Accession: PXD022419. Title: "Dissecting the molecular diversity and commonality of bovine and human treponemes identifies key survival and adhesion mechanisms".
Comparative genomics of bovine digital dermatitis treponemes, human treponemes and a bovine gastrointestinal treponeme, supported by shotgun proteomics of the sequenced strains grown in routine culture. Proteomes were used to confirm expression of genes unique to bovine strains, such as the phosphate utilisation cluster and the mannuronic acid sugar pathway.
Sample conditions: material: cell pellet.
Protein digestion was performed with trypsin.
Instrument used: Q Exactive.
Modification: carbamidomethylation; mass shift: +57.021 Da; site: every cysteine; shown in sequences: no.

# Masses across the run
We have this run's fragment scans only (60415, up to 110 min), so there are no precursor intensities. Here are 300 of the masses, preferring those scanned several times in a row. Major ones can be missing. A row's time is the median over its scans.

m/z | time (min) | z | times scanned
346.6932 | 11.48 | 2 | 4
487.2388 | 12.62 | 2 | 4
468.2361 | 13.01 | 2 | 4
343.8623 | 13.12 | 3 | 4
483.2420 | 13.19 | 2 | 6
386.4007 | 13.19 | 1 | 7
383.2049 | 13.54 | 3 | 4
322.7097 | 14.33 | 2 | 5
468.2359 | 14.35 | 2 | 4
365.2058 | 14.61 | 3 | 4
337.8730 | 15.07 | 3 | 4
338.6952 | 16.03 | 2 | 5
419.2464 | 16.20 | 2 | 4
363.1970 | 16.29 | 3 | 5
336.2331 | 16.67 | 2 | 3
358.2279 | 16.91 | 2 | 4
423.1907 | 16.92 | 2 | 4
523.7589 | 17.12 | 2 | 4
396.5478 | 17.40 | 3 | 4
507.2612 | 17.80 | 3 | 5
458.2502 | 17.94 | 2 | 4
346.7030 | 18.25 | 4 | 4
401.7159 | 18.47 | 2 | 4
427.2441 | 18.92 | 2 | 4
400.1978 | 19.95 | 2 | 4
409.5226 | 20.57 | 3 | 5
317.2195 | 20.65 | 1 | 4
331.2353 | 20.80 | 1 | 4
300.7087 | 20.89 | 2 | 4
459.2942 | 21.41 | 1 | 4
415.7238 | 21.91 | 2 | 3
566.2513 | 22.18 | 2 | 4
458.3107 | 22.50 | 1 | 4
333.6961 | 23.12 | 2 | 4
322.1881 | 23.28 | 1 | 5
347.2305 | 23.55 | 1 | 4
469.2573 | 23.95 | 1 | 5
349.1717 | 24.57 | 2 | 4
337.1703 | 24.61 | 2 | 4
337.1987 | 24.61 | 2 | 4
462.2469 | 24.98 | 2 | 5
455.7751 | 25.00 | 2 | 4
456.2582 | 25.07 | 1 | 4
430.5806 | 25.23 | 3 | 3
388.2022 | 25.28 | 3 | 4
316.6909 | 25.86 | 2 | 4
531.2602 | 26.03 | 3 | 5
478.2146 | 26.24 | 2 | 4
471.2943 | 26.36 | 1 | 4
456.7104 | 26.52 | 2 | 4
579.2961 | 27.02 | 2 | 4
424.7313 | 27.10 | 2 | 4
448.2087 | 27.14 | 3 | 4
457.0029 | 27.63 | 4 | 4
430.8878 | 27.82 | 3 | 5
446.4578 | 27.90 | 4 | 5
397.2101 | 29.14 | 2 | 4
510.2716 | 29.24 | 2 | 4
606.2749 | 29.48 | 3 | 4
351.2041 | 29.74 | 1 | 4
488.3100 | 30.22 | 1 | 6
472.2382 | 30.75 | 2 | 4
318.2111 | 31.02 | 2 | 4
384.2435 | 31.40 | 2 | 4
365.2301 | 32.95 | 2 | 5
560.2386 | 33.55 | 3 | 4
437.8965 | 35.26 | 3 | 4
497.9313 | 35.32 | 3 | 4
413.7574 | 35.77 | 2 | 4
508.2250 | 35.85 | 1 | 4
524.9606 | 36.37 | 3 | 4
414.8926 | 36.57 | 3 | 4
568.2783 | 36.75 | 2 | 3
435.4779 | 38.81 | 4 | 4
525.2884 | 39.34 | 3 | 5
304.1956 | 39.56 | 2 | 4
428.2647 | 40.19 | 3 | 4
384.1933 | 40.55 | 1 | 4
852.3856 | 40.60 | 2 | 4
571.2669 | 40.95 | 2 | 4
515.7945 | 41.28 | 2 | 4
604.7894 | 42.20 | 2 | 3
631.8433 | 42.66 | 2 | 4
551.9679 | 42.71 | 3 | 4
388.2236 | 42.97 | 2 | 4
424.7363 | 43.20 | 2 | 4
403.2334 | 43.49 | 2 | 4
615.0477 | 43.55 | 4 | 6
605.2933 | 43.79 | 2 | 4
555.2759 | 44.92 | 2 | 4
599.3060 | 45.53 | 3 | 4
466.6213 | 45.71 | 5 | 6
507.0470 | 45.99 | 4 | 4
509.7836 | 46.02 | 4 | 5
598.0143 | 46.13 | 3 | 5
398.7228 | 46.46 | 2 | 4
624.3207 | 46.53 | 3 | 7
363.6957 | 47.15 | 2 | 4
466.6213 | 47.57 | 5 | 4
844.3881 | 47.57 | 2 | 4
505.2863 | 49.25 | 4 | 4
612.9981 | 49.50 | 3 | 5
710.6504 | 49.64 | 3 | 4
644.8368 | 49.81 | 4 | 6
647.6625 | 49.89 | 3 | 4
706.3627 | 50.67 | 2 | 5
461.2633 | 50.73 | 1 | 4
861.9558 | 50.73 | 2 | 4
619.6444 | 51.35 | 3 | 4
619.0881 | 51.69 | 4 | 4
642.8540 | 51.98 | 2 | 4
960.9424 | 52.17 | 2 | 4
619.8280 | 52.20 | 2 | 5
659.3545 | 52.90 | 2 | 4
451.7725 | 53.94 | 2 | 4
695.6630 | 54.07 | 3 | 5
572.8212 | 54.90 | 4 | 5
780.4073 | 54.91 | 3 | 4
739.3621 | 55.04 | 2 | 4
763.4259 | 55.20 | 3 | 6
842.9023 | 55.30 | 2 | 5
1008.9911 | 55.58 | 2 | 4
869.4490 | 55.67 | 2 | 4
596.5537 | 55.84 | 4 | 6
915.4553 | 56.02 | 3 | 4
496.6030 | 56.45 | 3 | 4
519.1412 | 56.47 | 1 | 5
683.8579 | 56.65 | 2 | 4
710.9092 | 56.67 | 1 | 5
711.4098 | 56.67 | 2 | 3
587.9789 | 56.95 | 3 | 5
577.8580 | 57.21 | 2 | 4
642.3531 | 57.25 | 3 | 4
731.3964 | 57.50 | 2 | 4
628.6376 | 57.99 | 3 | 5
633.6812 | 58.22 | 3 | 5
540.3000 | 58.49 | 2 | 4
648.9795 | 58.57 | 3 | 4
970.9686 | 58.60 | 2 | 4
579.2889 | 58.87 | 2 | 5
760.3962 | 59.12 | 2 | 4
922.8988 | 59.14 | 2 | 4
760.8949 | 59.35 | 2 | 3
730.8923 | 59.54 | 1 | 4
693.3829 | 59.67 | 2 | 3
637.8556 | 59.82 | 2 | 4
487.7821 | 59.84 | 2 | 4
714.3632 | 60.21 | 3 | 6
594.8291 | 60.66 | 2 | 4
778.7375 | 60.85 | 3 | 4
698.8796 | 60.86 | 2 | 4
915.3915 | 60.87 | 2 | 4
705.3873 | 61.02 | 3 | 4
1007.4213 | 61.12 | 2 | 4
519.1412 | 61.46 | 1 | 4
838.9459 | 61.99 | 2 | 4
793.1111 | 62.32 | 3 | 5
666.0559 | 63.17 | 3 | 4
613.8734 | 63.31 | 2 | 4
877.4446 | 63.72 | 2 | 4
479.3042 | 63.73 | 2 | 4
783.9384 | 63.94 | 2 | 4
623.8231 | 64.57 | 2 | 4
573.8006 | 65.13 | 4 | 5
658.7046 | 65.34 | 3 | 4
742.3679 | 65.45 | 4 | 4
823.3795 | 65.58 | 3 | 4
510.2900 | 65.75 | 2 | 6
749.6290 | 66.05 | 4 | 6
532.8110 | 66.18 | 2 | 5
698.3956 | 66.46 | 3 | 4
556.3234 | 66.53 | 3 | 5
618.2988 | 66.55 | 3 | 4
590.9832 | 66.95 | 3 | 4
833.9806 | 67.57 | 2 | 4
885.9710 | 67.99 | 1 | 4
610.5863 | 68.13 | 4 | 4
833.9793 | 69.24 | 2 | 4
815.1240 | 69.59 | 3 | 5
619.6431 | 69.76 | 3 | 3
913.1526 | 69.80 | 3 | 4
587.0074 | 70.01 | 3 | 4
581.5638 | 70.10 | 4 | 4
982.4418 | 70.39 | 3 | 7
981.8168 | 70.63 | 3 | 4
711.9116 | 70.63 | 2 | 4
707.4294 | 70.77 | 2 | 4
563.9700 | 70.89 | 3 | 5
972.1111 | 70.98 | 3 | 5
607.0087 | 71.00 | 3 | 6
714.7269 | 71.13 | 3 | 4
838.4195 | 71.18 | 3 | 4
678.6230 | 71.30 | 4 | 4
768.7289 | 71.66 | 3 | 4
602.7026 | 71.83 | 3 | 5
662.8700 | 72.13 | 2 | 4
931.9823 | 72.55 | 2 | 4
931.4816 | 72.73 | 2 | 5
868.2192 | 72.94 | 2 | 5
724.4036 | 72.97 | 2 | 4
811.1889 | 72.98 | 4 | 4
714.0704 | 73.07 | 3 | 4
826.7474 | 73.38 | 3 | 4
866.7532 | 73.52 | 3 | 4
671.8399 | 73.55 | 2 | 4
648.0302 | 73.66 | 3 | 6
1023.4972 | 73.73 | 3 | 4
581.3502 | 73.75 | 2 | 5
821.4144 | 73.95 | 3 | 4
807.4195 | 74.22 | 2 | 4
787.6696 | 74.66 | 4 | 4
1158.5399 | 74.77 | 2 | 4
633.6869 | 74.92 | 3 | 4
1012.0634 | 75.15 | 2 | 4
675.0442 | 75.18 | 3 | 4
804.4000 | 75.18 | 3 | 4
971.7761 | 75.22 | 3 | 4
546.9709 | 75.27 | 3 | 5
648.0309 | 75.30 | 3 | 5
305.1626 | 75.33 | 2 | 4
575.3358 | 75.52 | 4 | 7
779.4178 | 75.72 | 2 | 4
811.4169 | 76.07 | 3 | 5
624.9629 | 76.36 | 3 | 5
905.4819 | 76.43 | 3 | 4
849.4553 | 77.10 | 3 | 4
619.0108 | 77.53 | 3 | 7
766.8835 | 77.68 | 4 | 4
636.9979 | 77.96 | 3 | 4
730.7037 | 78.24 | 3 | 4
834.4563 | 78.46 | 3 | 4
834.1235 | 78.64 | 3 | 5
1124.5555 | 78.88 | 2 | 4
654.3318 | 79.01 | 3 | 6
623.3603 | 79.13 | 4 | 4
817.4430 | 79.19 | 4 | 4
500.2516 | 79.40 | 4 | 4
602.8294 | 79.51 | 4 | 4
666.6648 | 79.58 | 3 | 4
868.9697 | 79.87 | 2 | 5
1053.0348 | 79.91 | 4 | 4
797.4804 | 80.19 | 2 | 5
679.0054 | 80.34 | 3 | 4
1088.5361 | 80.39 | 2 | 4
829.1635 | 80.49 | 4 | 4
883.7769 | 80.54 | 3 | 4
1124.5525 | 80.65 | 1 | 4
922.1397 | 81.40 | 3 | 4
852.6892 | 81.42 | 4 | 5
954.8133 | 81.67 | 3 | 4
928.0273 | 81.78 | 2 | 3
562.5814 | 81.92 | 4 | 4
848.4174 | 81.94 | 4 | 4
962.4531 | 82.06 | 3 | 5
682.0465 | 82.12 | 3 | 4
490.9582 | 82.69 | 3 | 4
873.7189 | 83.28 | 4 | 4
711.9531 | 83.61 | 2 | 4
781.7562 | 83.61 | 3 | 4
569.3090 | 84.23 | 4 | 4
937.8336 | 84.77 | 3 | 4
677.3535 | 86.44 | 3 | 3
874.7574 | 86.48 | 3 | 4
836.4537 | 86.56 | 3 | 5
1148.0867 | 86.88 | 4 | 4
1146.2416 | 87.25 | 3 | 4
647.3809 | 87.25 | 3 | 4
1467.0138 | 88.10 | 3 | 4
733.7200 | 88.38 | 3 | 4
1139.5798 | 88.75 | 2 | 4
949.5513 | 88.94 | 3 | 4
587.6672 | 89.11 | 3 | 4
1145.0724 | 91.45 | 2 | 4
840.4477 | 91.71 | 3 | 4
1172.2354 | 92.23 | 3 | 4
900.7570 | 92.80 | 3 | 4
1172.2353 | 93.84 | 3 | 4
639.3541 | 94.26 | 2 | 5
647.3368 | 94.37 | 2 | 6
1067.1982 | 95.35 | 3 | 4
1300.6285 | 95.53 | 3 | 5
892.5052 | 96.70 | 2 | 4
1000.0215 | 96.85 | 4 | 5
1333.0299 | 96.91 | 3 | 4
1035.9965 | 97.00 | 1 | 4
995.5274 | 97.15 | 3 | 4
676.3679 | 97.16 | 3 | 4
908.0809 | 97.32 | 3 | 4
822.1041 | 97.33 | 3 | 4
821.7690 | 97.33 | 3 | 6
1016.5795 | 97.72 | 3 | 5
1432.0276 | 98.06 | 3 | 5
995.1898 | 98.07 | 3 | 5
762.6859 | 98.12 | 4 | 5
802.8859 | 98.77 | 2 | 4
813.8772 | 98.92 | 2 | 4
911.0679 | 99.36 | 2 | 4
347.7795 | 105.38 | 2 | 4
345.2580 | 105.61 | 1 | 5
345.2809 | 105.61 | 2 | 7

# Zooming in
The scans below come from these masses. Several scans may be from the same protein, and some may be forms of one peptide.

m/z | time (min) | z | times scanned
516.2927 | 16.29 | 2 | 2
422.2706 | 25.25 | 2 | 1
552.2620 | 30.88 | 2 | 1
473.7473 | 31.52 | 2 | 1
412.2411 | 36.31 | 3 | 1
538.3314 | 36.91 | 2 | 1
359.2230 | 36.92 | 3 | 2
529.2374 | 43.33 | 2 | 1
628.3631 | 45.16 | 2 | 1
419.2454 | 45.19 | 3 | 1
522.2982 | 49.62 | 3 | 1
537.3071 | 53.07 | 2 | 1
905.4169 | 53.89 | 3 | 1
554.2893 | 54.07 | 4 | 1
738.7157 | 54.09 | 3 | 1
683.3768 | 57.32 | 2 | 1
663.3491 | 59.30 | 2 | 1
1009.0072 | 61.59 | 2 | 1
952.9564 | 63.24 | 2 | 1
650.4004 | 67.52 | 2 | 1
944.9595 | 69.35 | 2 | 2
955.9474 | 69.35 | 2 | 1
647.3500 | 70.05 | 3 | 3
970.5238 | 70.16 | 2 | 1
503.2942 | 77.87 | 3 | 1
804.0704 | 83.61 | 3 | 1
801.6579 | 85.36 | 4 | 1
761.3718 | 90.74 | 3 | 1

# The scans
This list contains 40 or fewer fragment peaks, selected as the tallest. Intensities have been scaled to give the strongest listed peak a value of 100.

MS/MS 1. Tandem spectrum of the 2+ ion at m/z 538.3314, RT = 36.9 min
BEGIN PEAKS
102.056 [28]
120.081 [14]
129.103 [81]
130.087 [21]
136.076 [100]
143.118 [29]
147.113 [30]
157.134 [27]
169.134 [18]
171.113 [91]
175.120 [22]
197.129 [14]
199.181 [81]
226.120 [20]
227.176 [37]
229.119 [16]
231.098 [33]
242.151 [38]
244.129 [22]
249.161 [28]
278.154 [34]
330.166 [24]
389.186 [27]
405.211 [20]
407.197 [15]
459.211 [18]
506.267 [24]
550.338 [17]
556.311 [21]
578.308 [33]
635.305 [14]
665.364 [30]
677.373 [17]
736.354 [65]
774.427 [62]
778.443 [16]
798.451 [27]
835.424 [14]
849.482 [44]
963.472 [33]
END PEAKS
Peak annotations:
imm F: 120.081
y1-H2O: 129.103
y1-NH3: 130.087
y1: 147.113
a2: 199.181
b2: 227.176
y3-NH3: 405.211
y4: 550.338
y5: 665.364
y6: 778.443
y7: 849.482
Top candidate: ILAIDKQFK, probability 0.99

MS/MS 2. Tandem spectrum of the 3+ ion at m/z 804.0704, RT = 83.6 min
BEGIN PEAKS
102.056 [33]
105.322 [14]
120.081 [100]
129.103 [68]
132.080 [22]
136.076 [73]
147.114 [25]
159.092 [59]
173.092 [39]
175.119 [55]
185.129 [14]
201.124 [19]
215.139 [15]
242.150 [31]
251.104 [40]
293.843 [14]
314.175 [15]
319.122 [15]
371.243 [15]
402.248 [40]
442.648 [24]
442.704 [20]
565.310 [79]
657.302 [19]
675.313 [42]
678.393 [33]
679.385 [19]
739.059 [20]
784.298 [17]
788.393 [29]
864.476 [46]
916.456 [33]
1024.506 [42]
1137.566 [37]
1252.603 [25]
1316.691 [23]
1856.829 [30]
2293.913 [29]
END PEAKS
Peak annotations:
imm E: 102.056
imm Y: 136.076
imm W: 159.092
internal AT: 173.092
y1: 175.119
internal AL: 185.129
internal TV: 201.124
internal IGA: 242.150
y3: 402.248
y4: 565.310
b6-H2O: 657.302
b6: 675.313
y5: 678.393
b7: 788.393
y6: 864.476
b9: 916.456
y7: 1024.506
y9: 1252.603
Top candidate: KCDATVIGALEDICWLYNIR, probability 0.99

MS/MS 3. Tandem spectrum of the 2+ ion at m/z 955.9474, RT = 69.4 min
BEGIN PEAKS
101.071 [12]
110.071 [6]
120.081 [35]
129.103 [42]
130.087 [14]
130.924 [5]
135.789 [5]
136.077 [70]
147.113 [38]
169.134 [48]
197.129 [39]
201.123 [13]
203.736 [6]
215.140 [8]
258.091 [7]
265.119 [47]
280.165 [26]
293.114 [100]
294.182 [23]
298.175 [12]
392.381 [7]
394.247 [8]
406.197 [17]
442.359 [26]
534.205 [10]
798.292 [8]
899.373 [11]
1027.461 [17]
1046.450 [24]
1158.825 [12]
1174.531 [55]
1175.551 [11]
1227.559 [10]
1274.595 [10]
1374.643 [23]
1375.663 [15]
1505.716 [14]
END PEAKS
Peak annotations:
imm Q: 101.071
imm F: 120.081
y1-H2O: 129.103
y1-NH3: 130.087
imm Y: 136.077
y1: 147.113
internal PV-CO: 169.134
internal PV: 197.129
internal TV: 201.123
a2: 265.119
b2: 293.114
y2: 294.182
b3: 406.197
y8: 1027.461
y9: 1174.531
y11: 1374.643
y12: 1505.716
Top candidate: YELMTVFPVEEEQFK + a sodium ion in place of a proton (+21.982 Da) (site open), probability 0.90

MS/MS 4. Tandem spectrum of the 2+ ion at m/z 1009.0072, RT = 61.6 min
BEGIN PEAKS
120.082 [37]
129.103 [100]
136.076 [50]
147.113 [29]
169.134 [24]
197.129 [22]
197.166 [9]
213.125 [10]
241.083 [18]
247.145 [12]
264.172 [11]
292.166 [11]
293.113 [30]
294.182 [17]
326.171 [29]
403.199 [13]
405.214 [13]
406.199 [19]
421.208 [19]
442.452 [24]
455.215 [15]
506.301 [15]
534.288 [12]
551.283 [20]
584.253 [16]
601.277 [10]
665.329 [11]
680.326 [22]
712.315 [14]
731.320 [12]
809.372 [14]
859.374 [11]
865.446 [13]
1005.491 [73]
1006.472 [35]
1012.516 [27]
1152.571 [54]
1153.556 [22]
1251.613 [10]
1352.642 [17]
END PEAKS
Peak annotations:
imm F: 120.082
y1-H2O: 129.103
imm Y: 136.076
y1: 147.113
internal PV-CO: 169.134
internal PV: 197.129
internal VF: 247.145
a2: 264.172
b2: 292.166
internal YE: 293.113
y2: 294.182
internal PVE: 326.171
b3-H2O: 403.199
y3-NH3: 405.214
internal YEL: 406.199
b3: 421.208
internal PVEE: 455.215
a4: 506.301
b4: 534.288
y4: 551.283
internal PVEEE: 584.253
b5: 665.329
y5: 680.326
internal PVEEEQ: 712.315
y6: 809.372
b7: 865.446
y8: 1005.491
b8: 1012.516
y9: 1152.571
y10: 1251.613
Top candidate: KYELMTVFPVEEEQFK, probability 0.99

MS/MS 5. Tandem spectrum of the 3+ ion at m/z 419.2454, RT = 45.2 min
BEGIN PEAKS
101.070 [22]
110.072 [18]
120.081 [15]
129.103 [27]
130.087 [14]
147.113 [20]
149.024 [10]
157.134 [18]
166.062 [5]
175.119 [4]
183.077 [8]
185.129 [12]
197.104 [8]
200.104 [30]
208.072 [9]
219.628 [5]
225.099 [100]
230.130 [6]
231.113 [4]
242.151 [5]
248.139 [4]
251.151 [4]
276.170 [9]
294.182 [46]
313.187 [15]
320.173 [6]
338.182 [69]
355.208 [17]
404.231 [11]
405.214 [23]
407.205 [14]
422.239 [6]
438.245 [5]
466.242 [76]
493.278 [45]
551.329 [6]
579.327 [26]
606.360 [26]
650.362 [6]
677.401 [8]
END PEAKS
Peak annotations:
imm Q: 101.070
imm H: 110.072
imm F: 120.081
y1-H2O: 129.103
y1-NH3: 130.087
y1: 147.113
internal LA-CO: 157.134
internal LA: 185.129
a2: 197.104
internal AQ: 200.104
b2: 225.099
internal IQ: 242.151
internal HI: 251.151
y2-H2O: 276.170
y2: 294.182
internal QLA: 313.187
b3-H2O: 320.173
b3: 338.182
y3-H2O: 404.231
y3-NH3: 405.214
y3: 422.239
a4: 438.245
b4: 466.242
y4: 493.278
a5: 551.329
b5: 579.327
y5: 606.360
b6: 650.362
y6: 677.401
Top candidate: SHIQLAIAQFK, probability 0.99

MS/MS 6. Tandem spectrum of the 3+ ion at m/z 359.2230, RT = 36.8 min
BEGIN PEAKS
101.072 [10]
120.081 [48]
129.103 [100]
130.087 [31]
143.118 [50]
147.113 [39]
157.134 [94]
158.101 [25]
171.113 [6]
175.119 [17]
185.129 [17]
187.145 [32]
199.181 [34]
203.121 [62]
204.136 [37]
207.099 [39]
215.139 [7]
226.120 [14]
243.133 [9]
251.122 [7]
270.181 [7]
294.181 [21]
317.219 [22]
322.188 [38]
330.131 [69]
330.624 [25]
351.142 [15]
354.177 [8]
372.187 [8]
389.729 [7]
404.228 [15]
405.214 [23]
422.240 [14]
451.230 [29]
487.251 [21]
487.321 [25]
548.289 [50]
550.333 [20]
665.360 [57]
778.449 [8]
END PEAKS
The same neutral mass as scan 1, at another charge and at about the same time. Shared peaks include scan 1's y1, y4, y5 and y6.
Peak annotations:
imm Q: 101.072
imm F: 120.081
y1-H2O: 129.103
y1-NH3: 130.087
y1: 147.113
a2: 199.181
y2: 294.181
internal DKQ: 372.187
y6 2+: 389.729
y3-H2O: 404.228
y3-NH3: 405.214
y3: 422.240
y4: 550.333
y5: 665.360
y6: 778.449
Top candidate: ILAIDKQFK, probability 0.98

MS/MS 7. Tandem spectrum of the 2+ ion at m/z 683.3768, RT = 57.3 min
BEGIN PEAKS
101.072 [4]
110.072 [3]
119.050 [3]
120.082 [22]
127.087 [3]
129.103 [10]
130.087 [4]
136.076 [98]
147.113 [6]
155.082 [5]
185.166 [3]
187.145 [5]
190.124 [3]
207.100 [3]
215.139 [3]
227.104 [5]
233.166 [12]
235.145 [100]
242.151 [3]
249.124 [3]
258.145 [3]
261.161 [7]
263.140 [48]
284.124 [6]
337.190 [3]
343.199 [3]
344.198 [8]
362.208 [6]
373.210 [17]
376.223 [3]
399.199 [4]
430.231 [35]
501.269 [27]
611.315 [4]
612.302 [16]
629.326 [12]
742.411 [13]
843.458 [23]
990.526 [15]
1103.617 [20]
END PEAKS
Peak annotations:
imm Q: 101.072
imm F: 120.082
internal GP-CO: 127.087
y1-H2O: 129.103
y1-NH3: 130.087
imm Y: 136.076
y1: 147.113
internal GP: 155.082
internal TI-CO: 187.145
internal TI: 215.139
internal PE: 227.104
internal LF-CO: 233.166
a2: 235.145
internal IQ: 242.151
internal FT: 249.124
y2-H2O: 258.145
internal LF: 261.161
b2: 263.140
internal GPE: 284.124
internal TIQ: 343.199
internal LFT-H2O: 344.198
internal LFT: 362.208
y3: 373.210
b3: 376.223
y4: 430.231
y5: 501.269
y6-H2O: 611.315
y6-NH3: 612.302
y6: 629.326
y7: 742.411
y8: 843.458
y9: 990.526
y10: 1103.617
Top candidate: YVLFTIQAGPEK, probability 0.99

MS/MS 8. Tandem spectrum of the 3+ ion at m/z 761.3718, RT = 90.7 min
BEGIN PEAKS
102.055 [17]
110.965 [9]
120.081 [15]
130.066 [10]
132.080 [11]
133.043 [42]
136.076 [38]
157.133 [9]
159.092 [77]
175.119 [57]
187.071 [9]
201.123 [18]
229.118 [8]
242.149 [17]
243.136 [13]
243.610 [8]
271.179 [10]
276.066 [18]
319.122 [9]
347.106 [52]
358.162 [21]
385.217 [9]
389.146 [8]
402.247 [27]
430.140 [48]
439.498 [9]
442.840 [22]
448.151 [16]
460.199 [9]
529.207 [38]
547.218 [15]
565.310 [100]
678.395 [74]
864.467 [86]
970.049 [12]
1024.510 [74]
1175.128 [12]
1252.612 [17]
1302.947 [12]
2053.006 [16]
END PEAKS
Compared with scan 2, the neutral mass is about 128.10 Da lighter. Shared peaks include that scan's y1, y3, y4, y5, y6, y7 and y9. Shifted by that mass: that scan's b6 to 547.218 (b5 here).
Peak annotations:
imm E: 102.055
a1: 133.043
imm Y: 136.076
imm W: 159.092
y1: 175.119
internal DA: 187.071
internal TV: 201.123
internal DI: 229.118
internal IGA: 242.149
internal LE: 243.136
y2-NH3: 271.179
b2: 276.066
b3: 347.106
internal LED: 358.162
y3-NH3: 385.217
y3: 402.247
b4-H2O: 430.140
b4: 448.151
internal ICW: 460.199
b5-H2O: 529.207
b5: 547.218
y4: 565.310
y5: 678.395
y6: 864.467
y7: 1024.510
y9: 1252.612
Top candidate: CDATVIGALEDICWLYNIR, probability 0.99

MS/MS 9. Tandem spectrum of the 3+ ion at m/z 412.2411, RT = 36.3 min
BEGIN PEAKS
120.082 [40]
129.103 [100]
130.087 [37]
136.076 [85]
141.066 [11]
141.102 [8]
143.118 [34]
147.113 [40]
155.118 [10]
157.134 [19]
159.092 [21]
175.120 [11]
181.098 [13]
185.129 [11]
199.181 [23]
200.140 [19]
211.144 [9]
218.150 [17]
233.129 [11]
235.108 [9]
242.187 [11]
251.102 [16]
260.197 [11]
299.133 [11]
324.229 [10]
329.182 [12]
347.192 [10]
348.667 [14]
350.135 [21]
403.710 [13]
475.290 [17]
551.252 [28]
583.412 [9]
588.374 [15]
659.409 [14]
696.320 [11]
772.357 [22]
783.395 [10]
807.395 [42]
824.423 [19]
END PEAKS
Peak annotations:
y1-H2O: 129.103
y1-NH3: 130.087
imm Y: 136.076
y1: 147.113
a2: 199.181
y2-H2O: 200.140
y2: 218.150
y3-H2O: 329.182
y3: 347.192
internal ADY: 350.135
y4: 475.290
y5: 588.374
y6: 659.409
Top candidate: ILADYAIKEAK, probability 0.99

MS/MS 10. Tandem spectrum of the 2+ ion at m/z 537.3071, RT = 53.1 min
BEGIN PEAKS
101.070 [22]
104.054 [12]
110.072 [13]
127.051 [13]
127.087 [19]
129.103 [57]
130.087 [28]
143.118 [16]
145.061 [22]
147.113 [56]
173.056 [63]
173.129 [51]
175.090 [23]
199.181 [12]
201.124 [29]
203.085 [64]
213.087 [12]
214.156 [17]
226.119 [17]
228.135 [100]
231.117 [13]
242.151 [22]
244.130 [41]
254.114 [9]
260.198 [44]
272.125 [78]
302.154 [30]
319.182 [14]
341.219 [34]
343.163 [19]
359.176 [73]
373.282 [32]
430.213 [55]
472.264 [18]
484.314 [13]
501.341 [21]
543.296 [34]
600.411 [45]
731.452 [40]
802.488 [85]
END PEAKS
Peak annotations:
imm Q: 101.070
imm M: 104.054
y1-H2O: 129.103
y1-NH3: 130.087
a2: 145.061
y1: 147.113
b2: 173.056
internal AM-CO: 175.090
internal AM: 203.085
internal QI-CO: 214.156
internal VQ: 228.135
internal MV: 231.117
internal QI: 242.151
a3: 244.130
b3-H2O: 254.114
y2: 260.198
b3: 272.125
internal VAM: 302.154
internal VQI: 341.219
b4: 343.163
internal MVQ: 359.176
y3: 373.282
internal AMVQ: 430.213
internal MVQI: 472.264
y4-NH3: 484.314
y4: 501.341
y5: 600.411
y6: 731.452
y7: 802.488
Top candidate: DGVAMVQIIK, probability 0.99

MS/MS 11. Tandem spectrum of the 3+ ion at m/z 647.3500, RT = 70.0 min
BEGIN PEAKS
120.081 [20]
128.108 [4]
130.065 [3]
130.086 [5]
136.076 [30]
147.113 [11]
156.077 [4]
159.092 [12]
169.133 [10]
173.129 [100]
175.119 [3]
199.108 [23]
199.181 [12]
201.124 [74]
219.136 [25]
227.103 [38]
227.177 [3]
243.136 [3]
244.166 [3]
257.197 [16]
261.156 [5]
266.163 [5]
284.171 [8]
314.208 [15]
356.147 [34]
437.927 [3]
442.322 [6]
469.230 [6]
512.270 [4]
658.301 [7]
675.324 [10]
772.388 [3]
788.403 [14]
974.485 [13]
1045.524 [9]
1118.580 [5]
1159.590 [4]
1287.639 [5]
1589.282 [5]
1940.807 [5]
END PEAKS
Peak annotations:
y1-NH3: 130.086
imm Y: 136.076
y1: 147.113
imm W: 159.092
a2: 173.129
internal PE-CO: 199.108
internal LL-CO: 199.181
b2: 201.124
internal PE: 227.103
internal LL: 227.177
internal EL: 243.136
y2-H2O: 266.163
y2: 284.171
b3: 314.208
internal PEE: 356.147
internal LPEE: 469.230
y5-NH3: 658.301
y5: 675.324
y6: 788.403
y7: 974.485
y8: 1045.524
y10: 1287.639
Top candidate: SLLLPEELAWLNNYHK, probability 0.99

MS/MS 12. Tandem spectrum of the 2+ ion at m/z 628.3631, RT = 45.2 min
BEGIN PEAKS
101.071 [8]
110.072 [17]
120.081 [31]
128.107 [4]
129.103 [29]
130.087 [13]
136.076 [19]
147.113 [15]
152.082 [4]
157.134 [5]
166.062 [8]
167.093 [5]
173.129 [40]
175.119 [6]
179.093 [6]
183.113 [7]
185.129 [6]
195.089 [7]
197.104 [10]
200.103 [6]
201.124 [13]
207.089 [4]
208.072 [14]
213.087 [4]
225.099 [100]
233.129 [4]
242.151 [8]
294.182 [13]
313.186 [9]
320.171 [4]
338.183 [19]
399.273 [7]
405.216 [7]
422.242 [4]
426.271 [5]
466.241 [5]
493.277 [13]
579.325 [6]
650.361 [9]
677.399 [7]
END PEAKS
The same neutral mass as scan 5, at another charge and at about the same time. The peaks in common include that scan's b4, b5, b6, y1, y2, y3, y4 and y6.
Peak annotations:
imm Q: 101.071
imm H: 110.072
imm F: 120.081
y1-H2O: 129.103
y1-NH3: 130.087
y1: 147.113
internal LA-CO: 157.134
internal LA: 185.129
a2: 197.104
internal AQ: 200.103
b2-H2O: 207.089
b2: 225.099
internal IQ: 242.151
y2: 294.182
internal QLA: 313.186
b3-H2O: 320.171
b3: 338.183
y3-NH3: 405.216
y3: 422.242
internal IQLA: 426.271
b4: 466.241
y4: 493.277
b5: 579.325
b6: 650.361
y6: 677.399
Top candidate: SHIQLAIAQFK, probability 0.99

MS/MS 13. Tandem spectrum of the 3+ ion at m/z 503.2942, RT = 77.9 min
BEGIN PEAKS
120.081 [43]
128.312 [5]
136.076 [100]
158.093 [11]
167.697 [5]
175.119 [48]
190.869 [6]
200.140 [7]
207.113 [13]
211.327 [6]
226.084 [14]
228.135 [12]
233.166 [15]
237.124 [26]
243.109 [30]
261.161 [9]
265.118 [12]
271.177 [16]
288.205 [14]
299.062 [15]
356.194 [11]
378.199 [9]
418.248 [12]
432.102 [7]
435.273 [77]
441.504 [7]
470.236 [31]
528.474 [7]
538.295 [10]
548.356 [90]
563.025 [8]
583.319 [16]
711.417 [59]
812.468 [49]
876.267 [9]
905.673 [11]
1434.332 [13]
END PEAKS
Peak annotations:
imm F: 120.081
imm Y: 136.076
y1-NH3: 158.093
y1: 175.119
a2: 200.140
b2: 228.135
internal LF-CO: 233.166
internal TY-CO: 237.124
internal NQ: 243.109
internal LF: 261.161
internal TY: 265.118
y2-NH3: 271.177
y2: 288.205
b3: 356.194
y3-NH3: 418.248
y3: 435.273
b4: 470.236
y4: 548.356
b5: 583.319
y5: 711.417
y6: 812.468
Top candidate: LNQNLLTYLFIR, probability 0.99

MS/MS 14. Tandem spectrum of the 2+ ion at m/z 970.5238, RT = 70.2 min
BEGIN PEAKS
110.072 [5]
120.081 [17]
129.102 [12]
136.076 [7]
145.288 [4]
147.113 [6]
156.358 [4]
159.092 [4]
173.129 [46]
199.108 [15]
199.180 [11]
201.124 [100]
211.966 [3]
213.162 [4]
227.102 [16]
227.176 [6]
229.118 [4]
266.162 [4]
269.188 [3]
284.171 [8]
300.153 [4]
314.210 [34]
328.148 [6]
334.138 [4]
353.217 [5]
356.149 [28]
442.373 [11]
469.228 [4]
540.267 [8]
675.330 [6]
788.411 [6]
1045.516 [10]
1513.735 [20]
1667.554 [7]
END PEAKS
Same neutral mass as scan 11, at another charge and at about the same time. Shared peaks include scan 11's b2, b3, y1, y2, y5, y6 and y8.
Peak annotations:
imm H: 110.072
y1-H2O: 129.102
imm Y: 136.076
y1: 147.113
imm W: 159.092
a2: 173.129
internal PE-CO: 199.108
internal LL-CO: 199.180
b2: 201.124
internal PE: 227.102
internal LL: 227.176
y2-H2O: 266.162
y2: 284.171
b3: 314.210
internal LPEE: 469.228
internal PEELA: 540.267
y5: 675.330
y6: 788.411
y8: 1045.516
y12: 1513.735
Top candidate: SLLLPEELAWLNNYHK, probability 0.99

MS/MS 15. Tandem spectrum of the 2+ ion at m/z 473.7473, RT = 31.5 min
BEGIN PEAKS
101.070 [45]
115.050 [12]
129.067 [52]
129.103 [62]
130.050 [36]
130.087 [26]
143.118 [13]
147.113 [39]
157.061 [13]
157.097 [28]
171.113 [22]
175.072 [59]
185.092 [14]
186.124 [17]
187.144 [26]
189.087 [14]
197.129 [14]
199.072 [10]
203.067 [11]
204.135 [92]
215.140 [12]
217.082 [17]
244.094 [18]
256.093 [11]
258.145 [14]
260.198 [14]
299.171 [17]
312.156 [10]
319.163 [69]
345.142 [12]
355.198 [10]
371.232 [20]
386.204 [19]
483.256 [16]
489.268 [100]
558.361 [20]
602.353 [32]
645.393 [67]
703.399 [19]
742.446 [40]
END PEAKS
Peak annotations:
a2: 101.070
b2: 129.067
y1-H2O: 129.103
y1-NH3: 130.087
internal LG-CO: 143.118
y1: 147.113
internal LG: 171.113
y2-H2O: 186.124
internal TL-CO: 187.144
internal DT-CO: 189.087
internal TL-H2O: 197.129
internal DT-H2O: 199.072
y2: 204.135
internal TL: 215.140
internal DT: 217.082
b3: 244.094
y3: 319.163
b4: 345.142
y5: 489.268
y6: 602.353
y7: 703.399
Top candidate: AGDTLGLDGK, probability 0.99

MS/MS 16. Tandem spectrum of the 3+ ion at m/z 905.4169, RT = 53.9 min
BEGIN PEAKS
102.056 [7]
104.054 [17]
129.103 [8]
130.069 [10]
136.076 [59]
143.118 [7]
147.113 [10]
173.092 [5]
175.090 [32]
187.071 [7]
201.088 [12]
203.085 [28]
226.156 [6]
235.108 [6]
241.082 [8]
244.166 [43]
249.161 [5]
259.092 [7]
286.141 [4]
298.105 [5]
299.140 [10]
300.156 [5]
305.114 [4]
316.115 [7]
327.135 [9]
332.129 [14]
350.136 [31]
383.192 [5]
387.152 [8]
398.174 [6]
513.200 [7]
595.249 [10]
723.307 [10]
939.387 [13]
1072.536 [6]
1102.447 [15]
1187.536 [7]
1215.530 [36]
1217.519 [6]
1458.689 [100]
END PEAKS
Peak annotations:
imm E: 102.056
imm M: 104.054
y1-H2O: 129.103
imm Y: 136.076
y1: 147.113
internal AE-CO: 173.092
a2: 175.090
internal EG: 187.071
internal AE: 201.088
b2: 203.085
y2-H2O: 226.156
internal AY: 235.108
internal EE-H2O: 241.082
y2: 244.166
internal EE: 259.092
internal GID: 286.141
internal EEG-H2O: 298.105
internal YY-CO: 299.140
internal EGI: 300.156
internal EEG: 316.115
internal YY: 327.135
b3: 332.129
internal DAY: 350.136
internal AEEG: 387.152
internal AYY: 398.174
internal DAYY: 513.200
internal PSSDAH: 595.249
y9: 1072.536
y13: 1458.689
Top candidate: MAEEGIDAYYIPSSDAHQSEYLPK, probability 0.90

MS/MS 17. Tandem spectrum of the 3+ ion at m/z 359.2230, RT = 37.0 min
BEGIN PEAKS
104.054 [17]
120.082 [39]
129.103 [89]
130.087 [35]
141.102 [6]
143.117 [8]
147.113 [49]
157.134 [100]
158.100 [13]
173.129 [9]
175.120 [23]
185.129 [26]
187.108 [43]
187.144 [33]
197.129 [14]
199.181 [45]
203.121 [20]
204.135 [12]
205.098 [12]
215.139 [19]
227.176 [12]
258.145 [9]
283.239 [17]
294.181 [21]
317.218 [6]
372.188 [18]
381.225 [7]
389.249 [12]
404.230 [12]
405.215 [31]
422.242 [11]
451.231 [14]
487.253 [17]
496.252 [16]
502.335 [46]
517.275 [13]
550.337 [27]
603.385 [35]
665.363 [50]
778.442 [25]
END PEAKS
Same precursor as scan 6 and at about the same time. Shared peaks include that scan's y1, y2, y3, y4, y5 and y6.
Peak annotations:
imm F: 120.082
y1-H2O: 129.103
y1-NH3: 130.087
y1: 147.113
a2: 199.181
b2: 227.176
y2: 294.181
internal DKQ: 372.188
y3-H2O: 404.230
y3-NH3: 405.215
y3: 422.242
y4: 550.337
y5: 665.363
y6: 778.442
Top candidate: ILAIDKQFK, probability 0.99

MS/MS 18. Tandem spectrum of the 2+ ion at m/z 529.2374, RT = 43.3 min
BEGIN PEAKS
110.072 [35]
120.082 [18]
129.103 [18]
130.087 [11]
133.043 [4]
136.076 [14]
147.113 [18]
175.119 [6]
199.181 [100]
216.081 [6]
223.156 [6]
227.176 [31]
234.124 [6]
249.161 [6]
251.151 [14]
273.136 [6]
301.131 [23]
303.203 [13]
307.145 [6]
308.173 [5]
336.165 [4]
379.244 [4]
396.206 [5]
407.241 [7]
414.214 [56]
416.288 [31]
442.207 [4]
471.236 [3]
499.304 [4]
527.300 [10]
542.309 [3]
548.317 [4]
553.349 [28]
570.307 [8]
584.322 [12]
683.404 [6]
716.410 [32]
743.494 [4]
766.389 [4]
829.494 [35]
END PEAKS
Peak annotations: nothing assigned
Top candidate: no confident match
Several fragments fit a peptide of similar m/z: LIIYHLGVK/2 at m/z 528.34, with y1 147.113, b2 227.176, y3 303.203, y4 416.288, y5 553.349, y6 716.410, y7 829.494

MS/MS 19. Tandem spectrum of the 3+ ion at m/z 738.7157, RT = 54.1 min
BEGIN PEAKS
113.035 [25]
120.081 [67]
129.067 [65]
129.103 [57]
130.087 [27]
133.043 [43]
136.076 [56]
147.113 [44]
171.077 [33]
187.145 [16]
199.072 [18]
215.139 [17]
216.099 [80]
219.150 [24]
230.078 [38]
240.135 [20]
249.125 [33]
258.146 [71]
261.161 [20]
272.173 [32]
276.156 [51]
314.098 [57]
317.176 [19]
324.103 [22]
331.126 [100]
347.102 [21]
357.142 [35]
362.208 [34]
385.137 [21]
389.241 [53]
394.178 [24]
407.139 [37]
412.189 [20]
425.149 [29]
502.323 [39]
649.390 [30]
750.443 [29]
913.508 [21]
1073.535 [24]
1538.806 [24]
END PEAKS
Peak annotations:
imm F: 120.081
a2: 219.150
y2: 272.173
y13: 1538.806
Top candidate: FVADKDLVGSIWNDRPEPR, probability 0.60; alternatively another sequence or form, probability 0.40
Apparently also in the isolation window: TNDACYTFLIEK/2 at m/z 737.85, with y1 147.113, b2 216.099, y2 276.156, b3 331.126, y3 389.241, y4 502.323, y5 649.390, y6 750.443, y7 913.508, y8 1073.535

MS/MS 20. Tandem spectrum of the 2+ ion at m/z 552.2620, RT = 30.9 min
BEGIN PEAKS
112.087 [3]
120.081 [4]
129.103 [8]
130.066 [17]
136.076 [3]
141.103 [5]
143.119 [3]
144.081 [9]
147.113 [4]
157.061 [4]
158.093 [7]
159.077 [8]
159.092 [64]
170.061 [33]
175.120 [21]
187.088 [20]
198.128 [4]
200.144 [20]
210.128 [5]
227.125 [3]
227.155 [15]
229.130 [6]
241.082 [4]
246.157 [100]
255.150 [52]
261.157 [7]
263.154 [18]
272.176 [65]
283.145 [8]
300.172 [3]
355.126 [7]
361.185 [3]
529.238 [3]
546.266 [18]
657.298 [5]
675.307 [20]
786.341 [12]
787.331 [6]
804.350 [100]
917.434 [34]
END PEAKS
Peak annotations:
imm R-NH3: 112.087
y1-NH3: 158.093
imm W: 159.092
y1: 175.120
y2-NH3: 229.130
y2: 246.157
a2: 272.176
b2: 300.172
y3: 361.185
y5-NH3: 529.238
y5: 546.266
y6-H2O: 657.298
y6: 675.307
y7-H2O: 786.341
y7-NH3: 787.331
y7: 804.350
y8: 917.434
Top candidate: WIEENADAR, probability 0.99

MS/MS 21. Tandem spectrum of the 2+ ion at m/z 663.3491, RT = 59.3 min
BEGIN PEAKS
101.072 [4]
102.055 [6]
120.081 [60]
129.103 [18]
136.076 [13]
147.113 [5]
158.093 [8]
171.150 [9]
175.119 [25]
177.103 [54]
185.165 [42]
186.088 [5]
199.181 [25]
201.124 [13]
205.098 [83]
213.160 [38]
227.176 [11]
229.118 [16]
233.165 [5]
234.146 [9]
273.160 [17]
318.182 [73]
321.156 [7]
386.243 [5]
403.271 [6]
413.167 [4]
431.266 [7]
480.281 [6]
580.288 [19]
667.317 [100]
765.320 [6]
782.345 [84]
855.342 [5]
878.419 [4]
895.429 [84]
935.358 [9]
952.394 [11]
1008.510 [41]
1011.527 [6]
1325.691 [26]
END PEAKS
Peak annotations:
imm Q: 101.072
imm F: 120.081
imm Y: 136.076
y1-NH3: 158.093
y1: 175.119
a2: 177.103
internal GQ: 186.088
internal LL-CO: 199.181
internal LD-CO: 201.124
b2: 205.098
internal LL: 227.176
internal LD: 229.118
b3: 318.182
y2-NH3: 321.156
a4: 403.271
b4: 431.266
y5: 580.288
y6: 667.317
y7-NH3: 765.320
y7: 782.345
y8: 895.429
y9: 1008.510
precursor: 1325.691
Top candidate: GFLLLDSGGQYR, probability 0.99

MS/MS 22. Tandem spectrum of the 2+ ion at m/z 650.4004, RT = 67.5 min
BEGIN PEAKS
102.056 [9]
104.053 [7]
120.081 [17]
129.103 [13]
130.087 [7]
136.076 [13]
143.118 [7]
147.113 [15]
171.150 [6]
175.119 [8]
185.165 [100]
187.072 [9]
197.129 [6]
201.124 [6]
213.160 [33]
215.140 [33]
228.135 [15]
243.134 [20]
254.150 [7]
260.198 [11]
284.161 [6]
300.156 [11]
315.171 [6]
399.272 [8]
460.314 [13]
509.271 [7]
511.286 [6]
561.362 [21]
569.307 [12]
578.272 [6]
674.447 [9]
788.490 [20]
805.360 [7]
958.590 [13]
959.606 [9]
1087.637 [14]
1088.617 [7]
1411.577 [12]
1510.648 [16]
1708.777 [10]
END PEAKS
Peak annotations:
imm E: 102.056
y1-H2O: 129.103
y1-NH3: 130.087
y1: 147.113
a2: 185.165
internal EG: 187.072
internal LT-H2O: 197.129
internal SI: 201.124
b2: 213.160
internal LT: 215.140
internal IN: 228.135
internal LE: 243.134
y2: 260.198
internal LEG: 300.156
y4: 460.314
y5: 561.362
y6: 674.447
y7: 788.490
y9: 958.590
y10: 1087.637
Top candidate: VLEGINLTSILK, probability 0.99

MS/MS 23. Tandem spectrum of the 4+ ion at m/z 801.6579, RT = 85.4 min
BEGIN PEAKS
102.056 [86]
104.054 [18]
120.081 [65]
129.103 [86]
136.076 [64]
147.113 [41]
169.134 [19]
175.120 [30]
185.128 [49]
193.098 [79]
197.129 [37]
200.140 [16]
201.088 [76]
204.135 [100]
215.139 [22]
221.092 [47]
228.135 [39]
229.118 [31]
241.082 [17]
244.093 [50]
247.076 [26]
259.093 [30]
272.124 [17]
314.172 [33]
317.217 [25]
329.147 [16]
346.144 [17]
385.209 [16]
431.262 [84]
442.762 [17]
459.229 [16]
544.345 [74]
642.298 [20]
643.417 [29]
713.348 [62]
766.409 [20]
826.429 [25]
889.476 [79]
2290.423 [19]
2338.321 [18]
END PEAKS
Peak annotations: nothing assigned
Top candidate: unassigned
Several fragments fit a peptide of similar m/z: LAEAEQAIADGAEEIDMVINIGK/3 at m/z 800.74, with y1 147.113, b2 185.128, y2 204.135, b3 314.172, y3 317.217, b4 385.209, y4 431.262, y5 544.345, y6 643.417, b7 713.348, b8 826.429, y8 889.476

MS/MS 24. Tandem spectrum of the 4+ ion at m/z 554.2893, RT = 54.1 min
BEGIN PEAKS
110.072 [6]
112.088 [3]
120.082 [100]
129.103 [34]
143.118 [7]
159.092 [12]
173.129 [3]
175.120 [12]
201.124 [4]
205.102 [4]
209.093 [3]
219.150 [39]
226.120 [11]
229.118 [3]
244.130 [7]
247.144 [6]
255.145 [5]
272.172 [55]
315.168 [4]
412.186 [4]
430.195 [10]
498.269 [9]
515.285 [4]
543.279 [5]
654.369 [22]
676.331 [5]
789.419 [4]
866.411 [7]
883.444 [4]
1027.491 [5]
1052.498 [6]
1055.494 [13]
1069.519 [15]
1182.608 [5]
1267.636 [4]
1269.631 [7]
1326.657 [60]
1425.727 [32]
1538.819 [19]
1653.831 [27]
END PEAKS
Peak annotations:
imm R-NH3: 112.088
imm F: 120.082
imm W: 159.092
internal SI-CO: 173.129
y1: 175.120
internal SI: 201.124
a2: 219.150
internal DL: 229.118
internal DK: 244.130
b2: 247.144
y2-NH3: 255.145
y2: 272.172
internal ADK: 315.168
internal ADKD: 430.195
y4: 498.269
y5: 654.369
b6: 676.331
b7: 789.419
y7-NH3: 866.411
y7: 883.444
y8-NH3: 1052.498
y8: 1069.519
y9: 1182.608
y10: 1269.631
y11: 1326.657
y12: 1425.727
y13: 1538.819
y14: 1653.831
Top candidate: FVADKDLVGSIWNDRPEPR, probability 0.99

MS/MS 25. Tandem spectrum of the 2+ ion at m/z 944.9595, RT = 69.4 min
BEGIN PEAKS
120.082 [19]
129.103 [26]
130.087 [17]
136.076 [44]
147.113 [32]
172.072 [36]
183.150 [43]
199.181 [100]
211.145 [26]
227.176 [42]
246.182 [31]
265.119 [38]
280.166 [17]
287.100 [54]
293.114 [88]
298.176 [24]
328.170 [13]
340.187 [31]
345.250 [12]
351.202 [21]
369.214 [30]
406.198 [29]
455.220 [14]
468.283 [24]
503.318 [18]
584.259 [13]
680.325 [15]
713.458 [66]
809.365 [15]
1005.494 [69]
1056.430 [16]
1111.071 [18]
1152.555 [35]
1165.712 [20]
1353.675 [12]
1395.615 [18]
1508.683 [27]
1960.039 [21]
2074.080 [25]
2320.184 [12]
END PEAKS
Against scan 3, the neutral mass is about 21.98 Da lighter. The peaks in common include scan 3's b2, b3 and y1. Moved by the same mass: that scan's y8 to 1005.494, y9 to 1152.555.
Peak annotations:
imm F: 120.082
y1-H2O: 129.103
y1-NH3: 130.087
imm Y: 136.076
y1: 147.113
a2: 265.119
b2: 293.114
b3: 406.198
internal PVEEE: 584.259
y5: 680.325
y6: 809.365
y8: 1005.494
y9: 1152.555
Top candidate: YELMTVFPVEEEQFK, probability 0.99
Apparently also in the isolation window: LLNGDVFDSSYDRGQPIEIPLSAVVK/3 at m/z 944.83, with b2 227.176, y2 246.182, y3 345.250, y5 503.318, y7 713.458, y19 2074.080

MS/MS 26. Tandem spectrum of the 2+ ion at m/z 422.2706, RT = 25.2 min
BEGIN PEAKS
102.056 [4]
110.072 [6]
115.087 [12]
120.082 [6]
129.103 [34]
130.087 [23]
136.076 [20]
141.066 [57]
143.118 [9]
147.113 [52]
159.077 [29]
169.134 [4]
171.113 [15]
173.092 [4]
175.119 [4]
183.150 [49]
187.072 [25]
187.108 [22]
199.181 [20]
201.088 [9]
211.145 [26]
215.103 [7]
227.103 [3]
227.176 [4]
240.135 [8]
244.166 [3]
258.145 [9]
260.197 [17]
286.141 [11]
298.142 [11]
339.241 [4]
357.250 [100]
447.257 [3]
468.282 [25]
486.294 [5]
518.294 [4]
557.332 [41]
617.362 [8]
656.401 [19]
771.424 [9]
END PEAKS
Peak annotations:
y1-H2O: 129.103
y1-NH3: 130.087
y1: 147.113
a2: 199.181
b2: 227.176
y2-NH3: 258.145
y4: 447.257
y5: 518.294
y6: 617.362
Top candidate: LIVATAQK, probability 0.99
Apparently also in the isolation window: ADVAEPIK/2 at m/z 421.74, with b2 187.072, y2 260.197, b3 286.141, y3 357.250, y4 486.294, y5 557.332, y6 656.401, y7 771.424

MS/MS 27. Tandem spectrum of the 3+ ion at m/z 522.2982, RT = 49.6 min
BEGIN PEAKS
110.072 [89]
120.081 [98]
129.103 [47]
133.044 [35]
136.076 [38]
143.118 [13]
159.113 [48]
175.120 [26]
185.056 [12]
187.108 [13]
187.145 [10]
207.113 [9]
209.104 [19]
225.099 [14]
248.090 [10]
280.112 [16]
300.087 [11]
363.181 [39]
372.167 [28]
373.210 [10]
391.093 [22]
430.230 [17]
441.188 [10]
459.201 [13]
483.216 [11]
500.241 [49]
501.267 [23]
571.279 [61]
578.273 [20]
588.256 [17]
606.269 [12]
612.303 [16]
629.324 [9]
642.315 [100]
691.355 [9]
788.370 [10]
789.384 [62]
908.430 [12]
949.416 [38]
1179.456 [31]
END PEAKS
Compared with scan 7, this peptide measures about 199.13 Da heavier. Shared peaks include that scan's y3, y4, y5 and y6.
Peak annotations:
imm F: 120.081
y1-H2O: 129.103
imm Y: 136.076
y3 2+: 187.108
y3: 373.210
y4: 430.230
y5: 501.267
y6-NH3: 612.303
y6: 629.324
Top candidate: AKYVLFTIQAGPEK, probability 0.90
Apparently also in the isolation window: YAHSFLSVDDCFAAHGMR/4 at m/z 521.74, with y1 175.120, y3 363.181, b3 372.167, b4 459.201, y4 500.241, y5 571.279, b5 606.269, y6 642.315, y7 789.384, y8 949.416

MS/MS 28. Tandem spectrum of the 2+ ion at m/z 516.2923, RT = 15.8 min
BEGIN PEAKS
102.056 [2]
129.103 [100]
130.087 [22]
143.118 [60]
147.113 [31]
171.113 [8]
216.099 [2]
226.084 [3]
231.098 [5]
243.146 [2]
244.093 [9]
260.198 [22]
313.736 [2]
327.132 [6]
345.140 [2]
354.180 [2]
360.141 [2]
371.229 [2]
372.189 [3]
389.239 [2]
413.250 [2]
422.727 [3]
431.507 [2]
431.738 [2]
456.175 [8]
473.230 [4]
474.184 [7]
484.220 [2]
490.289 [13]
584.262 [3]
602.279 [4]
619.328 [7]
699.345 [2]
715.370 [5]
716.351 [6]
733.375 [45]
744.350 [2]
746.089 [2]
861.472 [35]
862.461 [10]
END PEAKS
Peak annotations:
imm E: 102.056
y1-H2O: 129.103
y1-NH3: 130.087
a2: 143.118
y1: 147.113
b2: 171.113
internal NE-CO: 216.099
internal NE-H2O: 226.084
internal ET: 231.098
internal KN: 243.146
internal NE: 244.093
y2: 260.198
internal NET-H2O: 327.132
internal NET: 345.140
internal KNE-H2O: 354.180
internal ETE: 360.141
y3-H2O: 371.229
internal KNE: 372.189
y3: 389.239
b4: 413.250
y7-NH3 2+: 422.727
internal NETE: 474.184
y4: 490.289
y5: 619.328
y6-H2O: 715.370
y6-NH3: 716.351
y6: 733.375
y7: 861.472
Top candidate: AVKNETELK, probability 0.99

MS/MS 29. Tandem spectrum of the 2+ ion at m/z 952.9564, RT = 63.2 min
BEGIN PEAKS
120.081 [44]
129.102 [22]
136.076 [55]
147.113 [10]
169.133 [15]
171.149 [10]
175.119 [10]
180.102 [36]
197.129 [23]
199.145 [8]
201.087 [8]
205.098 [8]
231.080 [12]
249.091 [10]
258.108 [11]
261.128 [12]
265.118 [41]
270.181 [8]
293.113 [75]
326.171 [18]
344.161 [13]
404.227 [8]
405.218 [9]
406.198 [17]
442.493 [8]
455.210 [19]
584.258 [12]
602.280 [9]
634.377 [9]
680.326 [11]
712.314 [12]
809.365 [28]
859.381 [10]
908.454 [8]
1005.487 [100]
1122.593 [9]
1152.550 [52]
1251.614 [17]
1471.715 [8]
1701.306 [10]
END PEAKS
Compared with scan 25, the neutral mass is about 15.99 Da heavier. Recurring here: scan 25's b2, b3, y1, y5, y6, y8 and y9.
Peak annotations:
imm F: 120.081
y1-H2O: 129.102
imm Y: 136.076
y1: 147.113
internal PV-CO: 169.133
internal PV: 197.129
internal M(+15.99)T-H2O: 231.080
internal M(+15.99)T: 249.091
internal EQ: 258.108
internal LM(+15.99): 261.128
a2: 265.118
b2: 293.113
internal PVE: 326.171
y3-H2O: 404.227
y3-NH3: 405.218
b3: 406.198
internal PVEE: 455.210
internal PVEEE: 584.258
y5: 680.326
internal PVEEEQ: 712.314
y6: 809.365
y8: 1005.487
y9: 1152.550
y10: 1251.614
Top candidate: YELM(+15.99)TVFPVEEEQFK, probability 0.99

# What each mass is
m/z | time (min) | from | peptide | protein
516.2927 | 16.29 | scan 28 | AVKNETELK | Aminopeptidase P family protein (A0A0B7GR24)
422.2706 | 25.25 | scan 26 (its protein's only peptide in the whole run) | LIVATAQK | troD (rests on one peptide)
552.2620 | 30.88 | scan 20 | WIEENADAR | Aminopeptidase P family protein (A0A0B7GR24)
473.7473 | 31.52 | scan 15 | AGDTLGLDGK | Aminopeptidase P family protein (A0A0B7GR24)
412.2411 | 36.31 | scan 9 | ILADYAIKEAK | DUF1700 domain-containing protein (A0A0B7GS69)
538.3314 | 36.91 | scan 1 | ILAIDKQFK | rpsF
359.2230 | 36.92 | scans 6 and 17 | ILAIDKQFK | rpsF
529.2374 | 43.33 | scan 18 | not assigned | -
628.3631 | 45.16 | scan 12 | SHIQLAIAQFK | Aminopeptidase P family protein (A0A0B7GR24)
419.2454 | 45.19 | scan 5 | SHIQLAIAQFK | Aminopeptidase P family protein (A0A0B7GR24)
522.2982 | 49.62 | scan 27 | AKYVLFTIQAGPEK | rpsF
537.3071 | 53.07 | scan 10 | DGVAMVQIIK | Aminopeptidase P family protein (A0A0B7GR24)
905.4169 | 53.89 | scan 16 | MAEEGIDAYYIPSSDAHQSEYLPK | Aminopeptidase P family protein (A0A0B7GR24)
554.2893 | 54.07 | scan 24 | FVADKDLVGSIWNDRPEPR | Aminopeptidase P family protein (A0A0B7GR24)
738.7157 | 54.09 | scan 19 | FVADKDLVGSIWNDRPEPR (uncertain) | Aminopeptidase P family protein (A0A0B7GR24), if the peptide is right
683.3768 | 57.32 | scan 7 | YVLFTIQAGPEK | rpsF
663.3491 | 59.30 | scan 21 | GFLLLDSGGQYR | Aminopeptidase P family protein (A0A0B7GR24)
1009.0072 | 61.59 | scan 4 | KYELMTVFPVEEEQFK | rpsF
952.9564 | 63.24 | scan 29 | YELM(+15.99)TVFPVEEEQFK | rpsF
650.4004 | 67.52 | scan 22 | VLEGINLTSILK | Aminopeptidase P family protein (A0A0B7GR24)
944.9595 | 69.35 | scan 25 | YELMTVFPVEEEQFK | rpsF
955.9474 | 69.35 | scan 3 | YELMTVFPVEEEQFK plus a sodium ion in place of a proton (+21.982 Da), site not determined | rpsF
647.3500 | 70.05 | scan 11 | SLLLPEELAWLNNYHK | Aminopeptidase P family protein (A0A0B7GR24)
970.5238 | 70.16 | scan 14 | SLLLPEELAWLNNYHK | Aminopeptidase P family protein (A0A0B7GR24)
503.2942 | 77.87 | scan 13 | LNQNLLTYLFIR | rpsF
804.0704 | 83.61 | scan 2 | KCDATVIGALEDICWLYNIR | Aminopeptidase P family protein (A0A0B7GR24)
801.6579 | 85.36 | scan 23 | not assigned | -
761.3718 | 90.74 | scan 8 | CDATVIGALEDICWLYNIR | Aminopeptidase P family protein (A0A0B7GR24)

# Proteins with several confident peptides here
- Scans 1, 3, 4, 6, 7, 13, 17, 25, 27 and 29: 6 peptides of Small ribosomal subunit protein bS6 (rpsF, A0A0B7GR23, Treponema phagedenis). These scans cover residues 3-18 and 56-90 of its 93 residues.
- Scans 2, 5, 8, 10, 11, 12, 14, 15, 16, 20, 21, 22, 24 and 28: 12 peptides of Aminopeptidase P family protein (FUT82_13130, A0A0B7GR24, Treponema phagedenis). These scans cover residues 14-37, 106-115, 134-152, 183-202, 283-303, 312-330, 384-395, 424-434 and 546-561 of its 586 residues. Scan 19 may belong here too.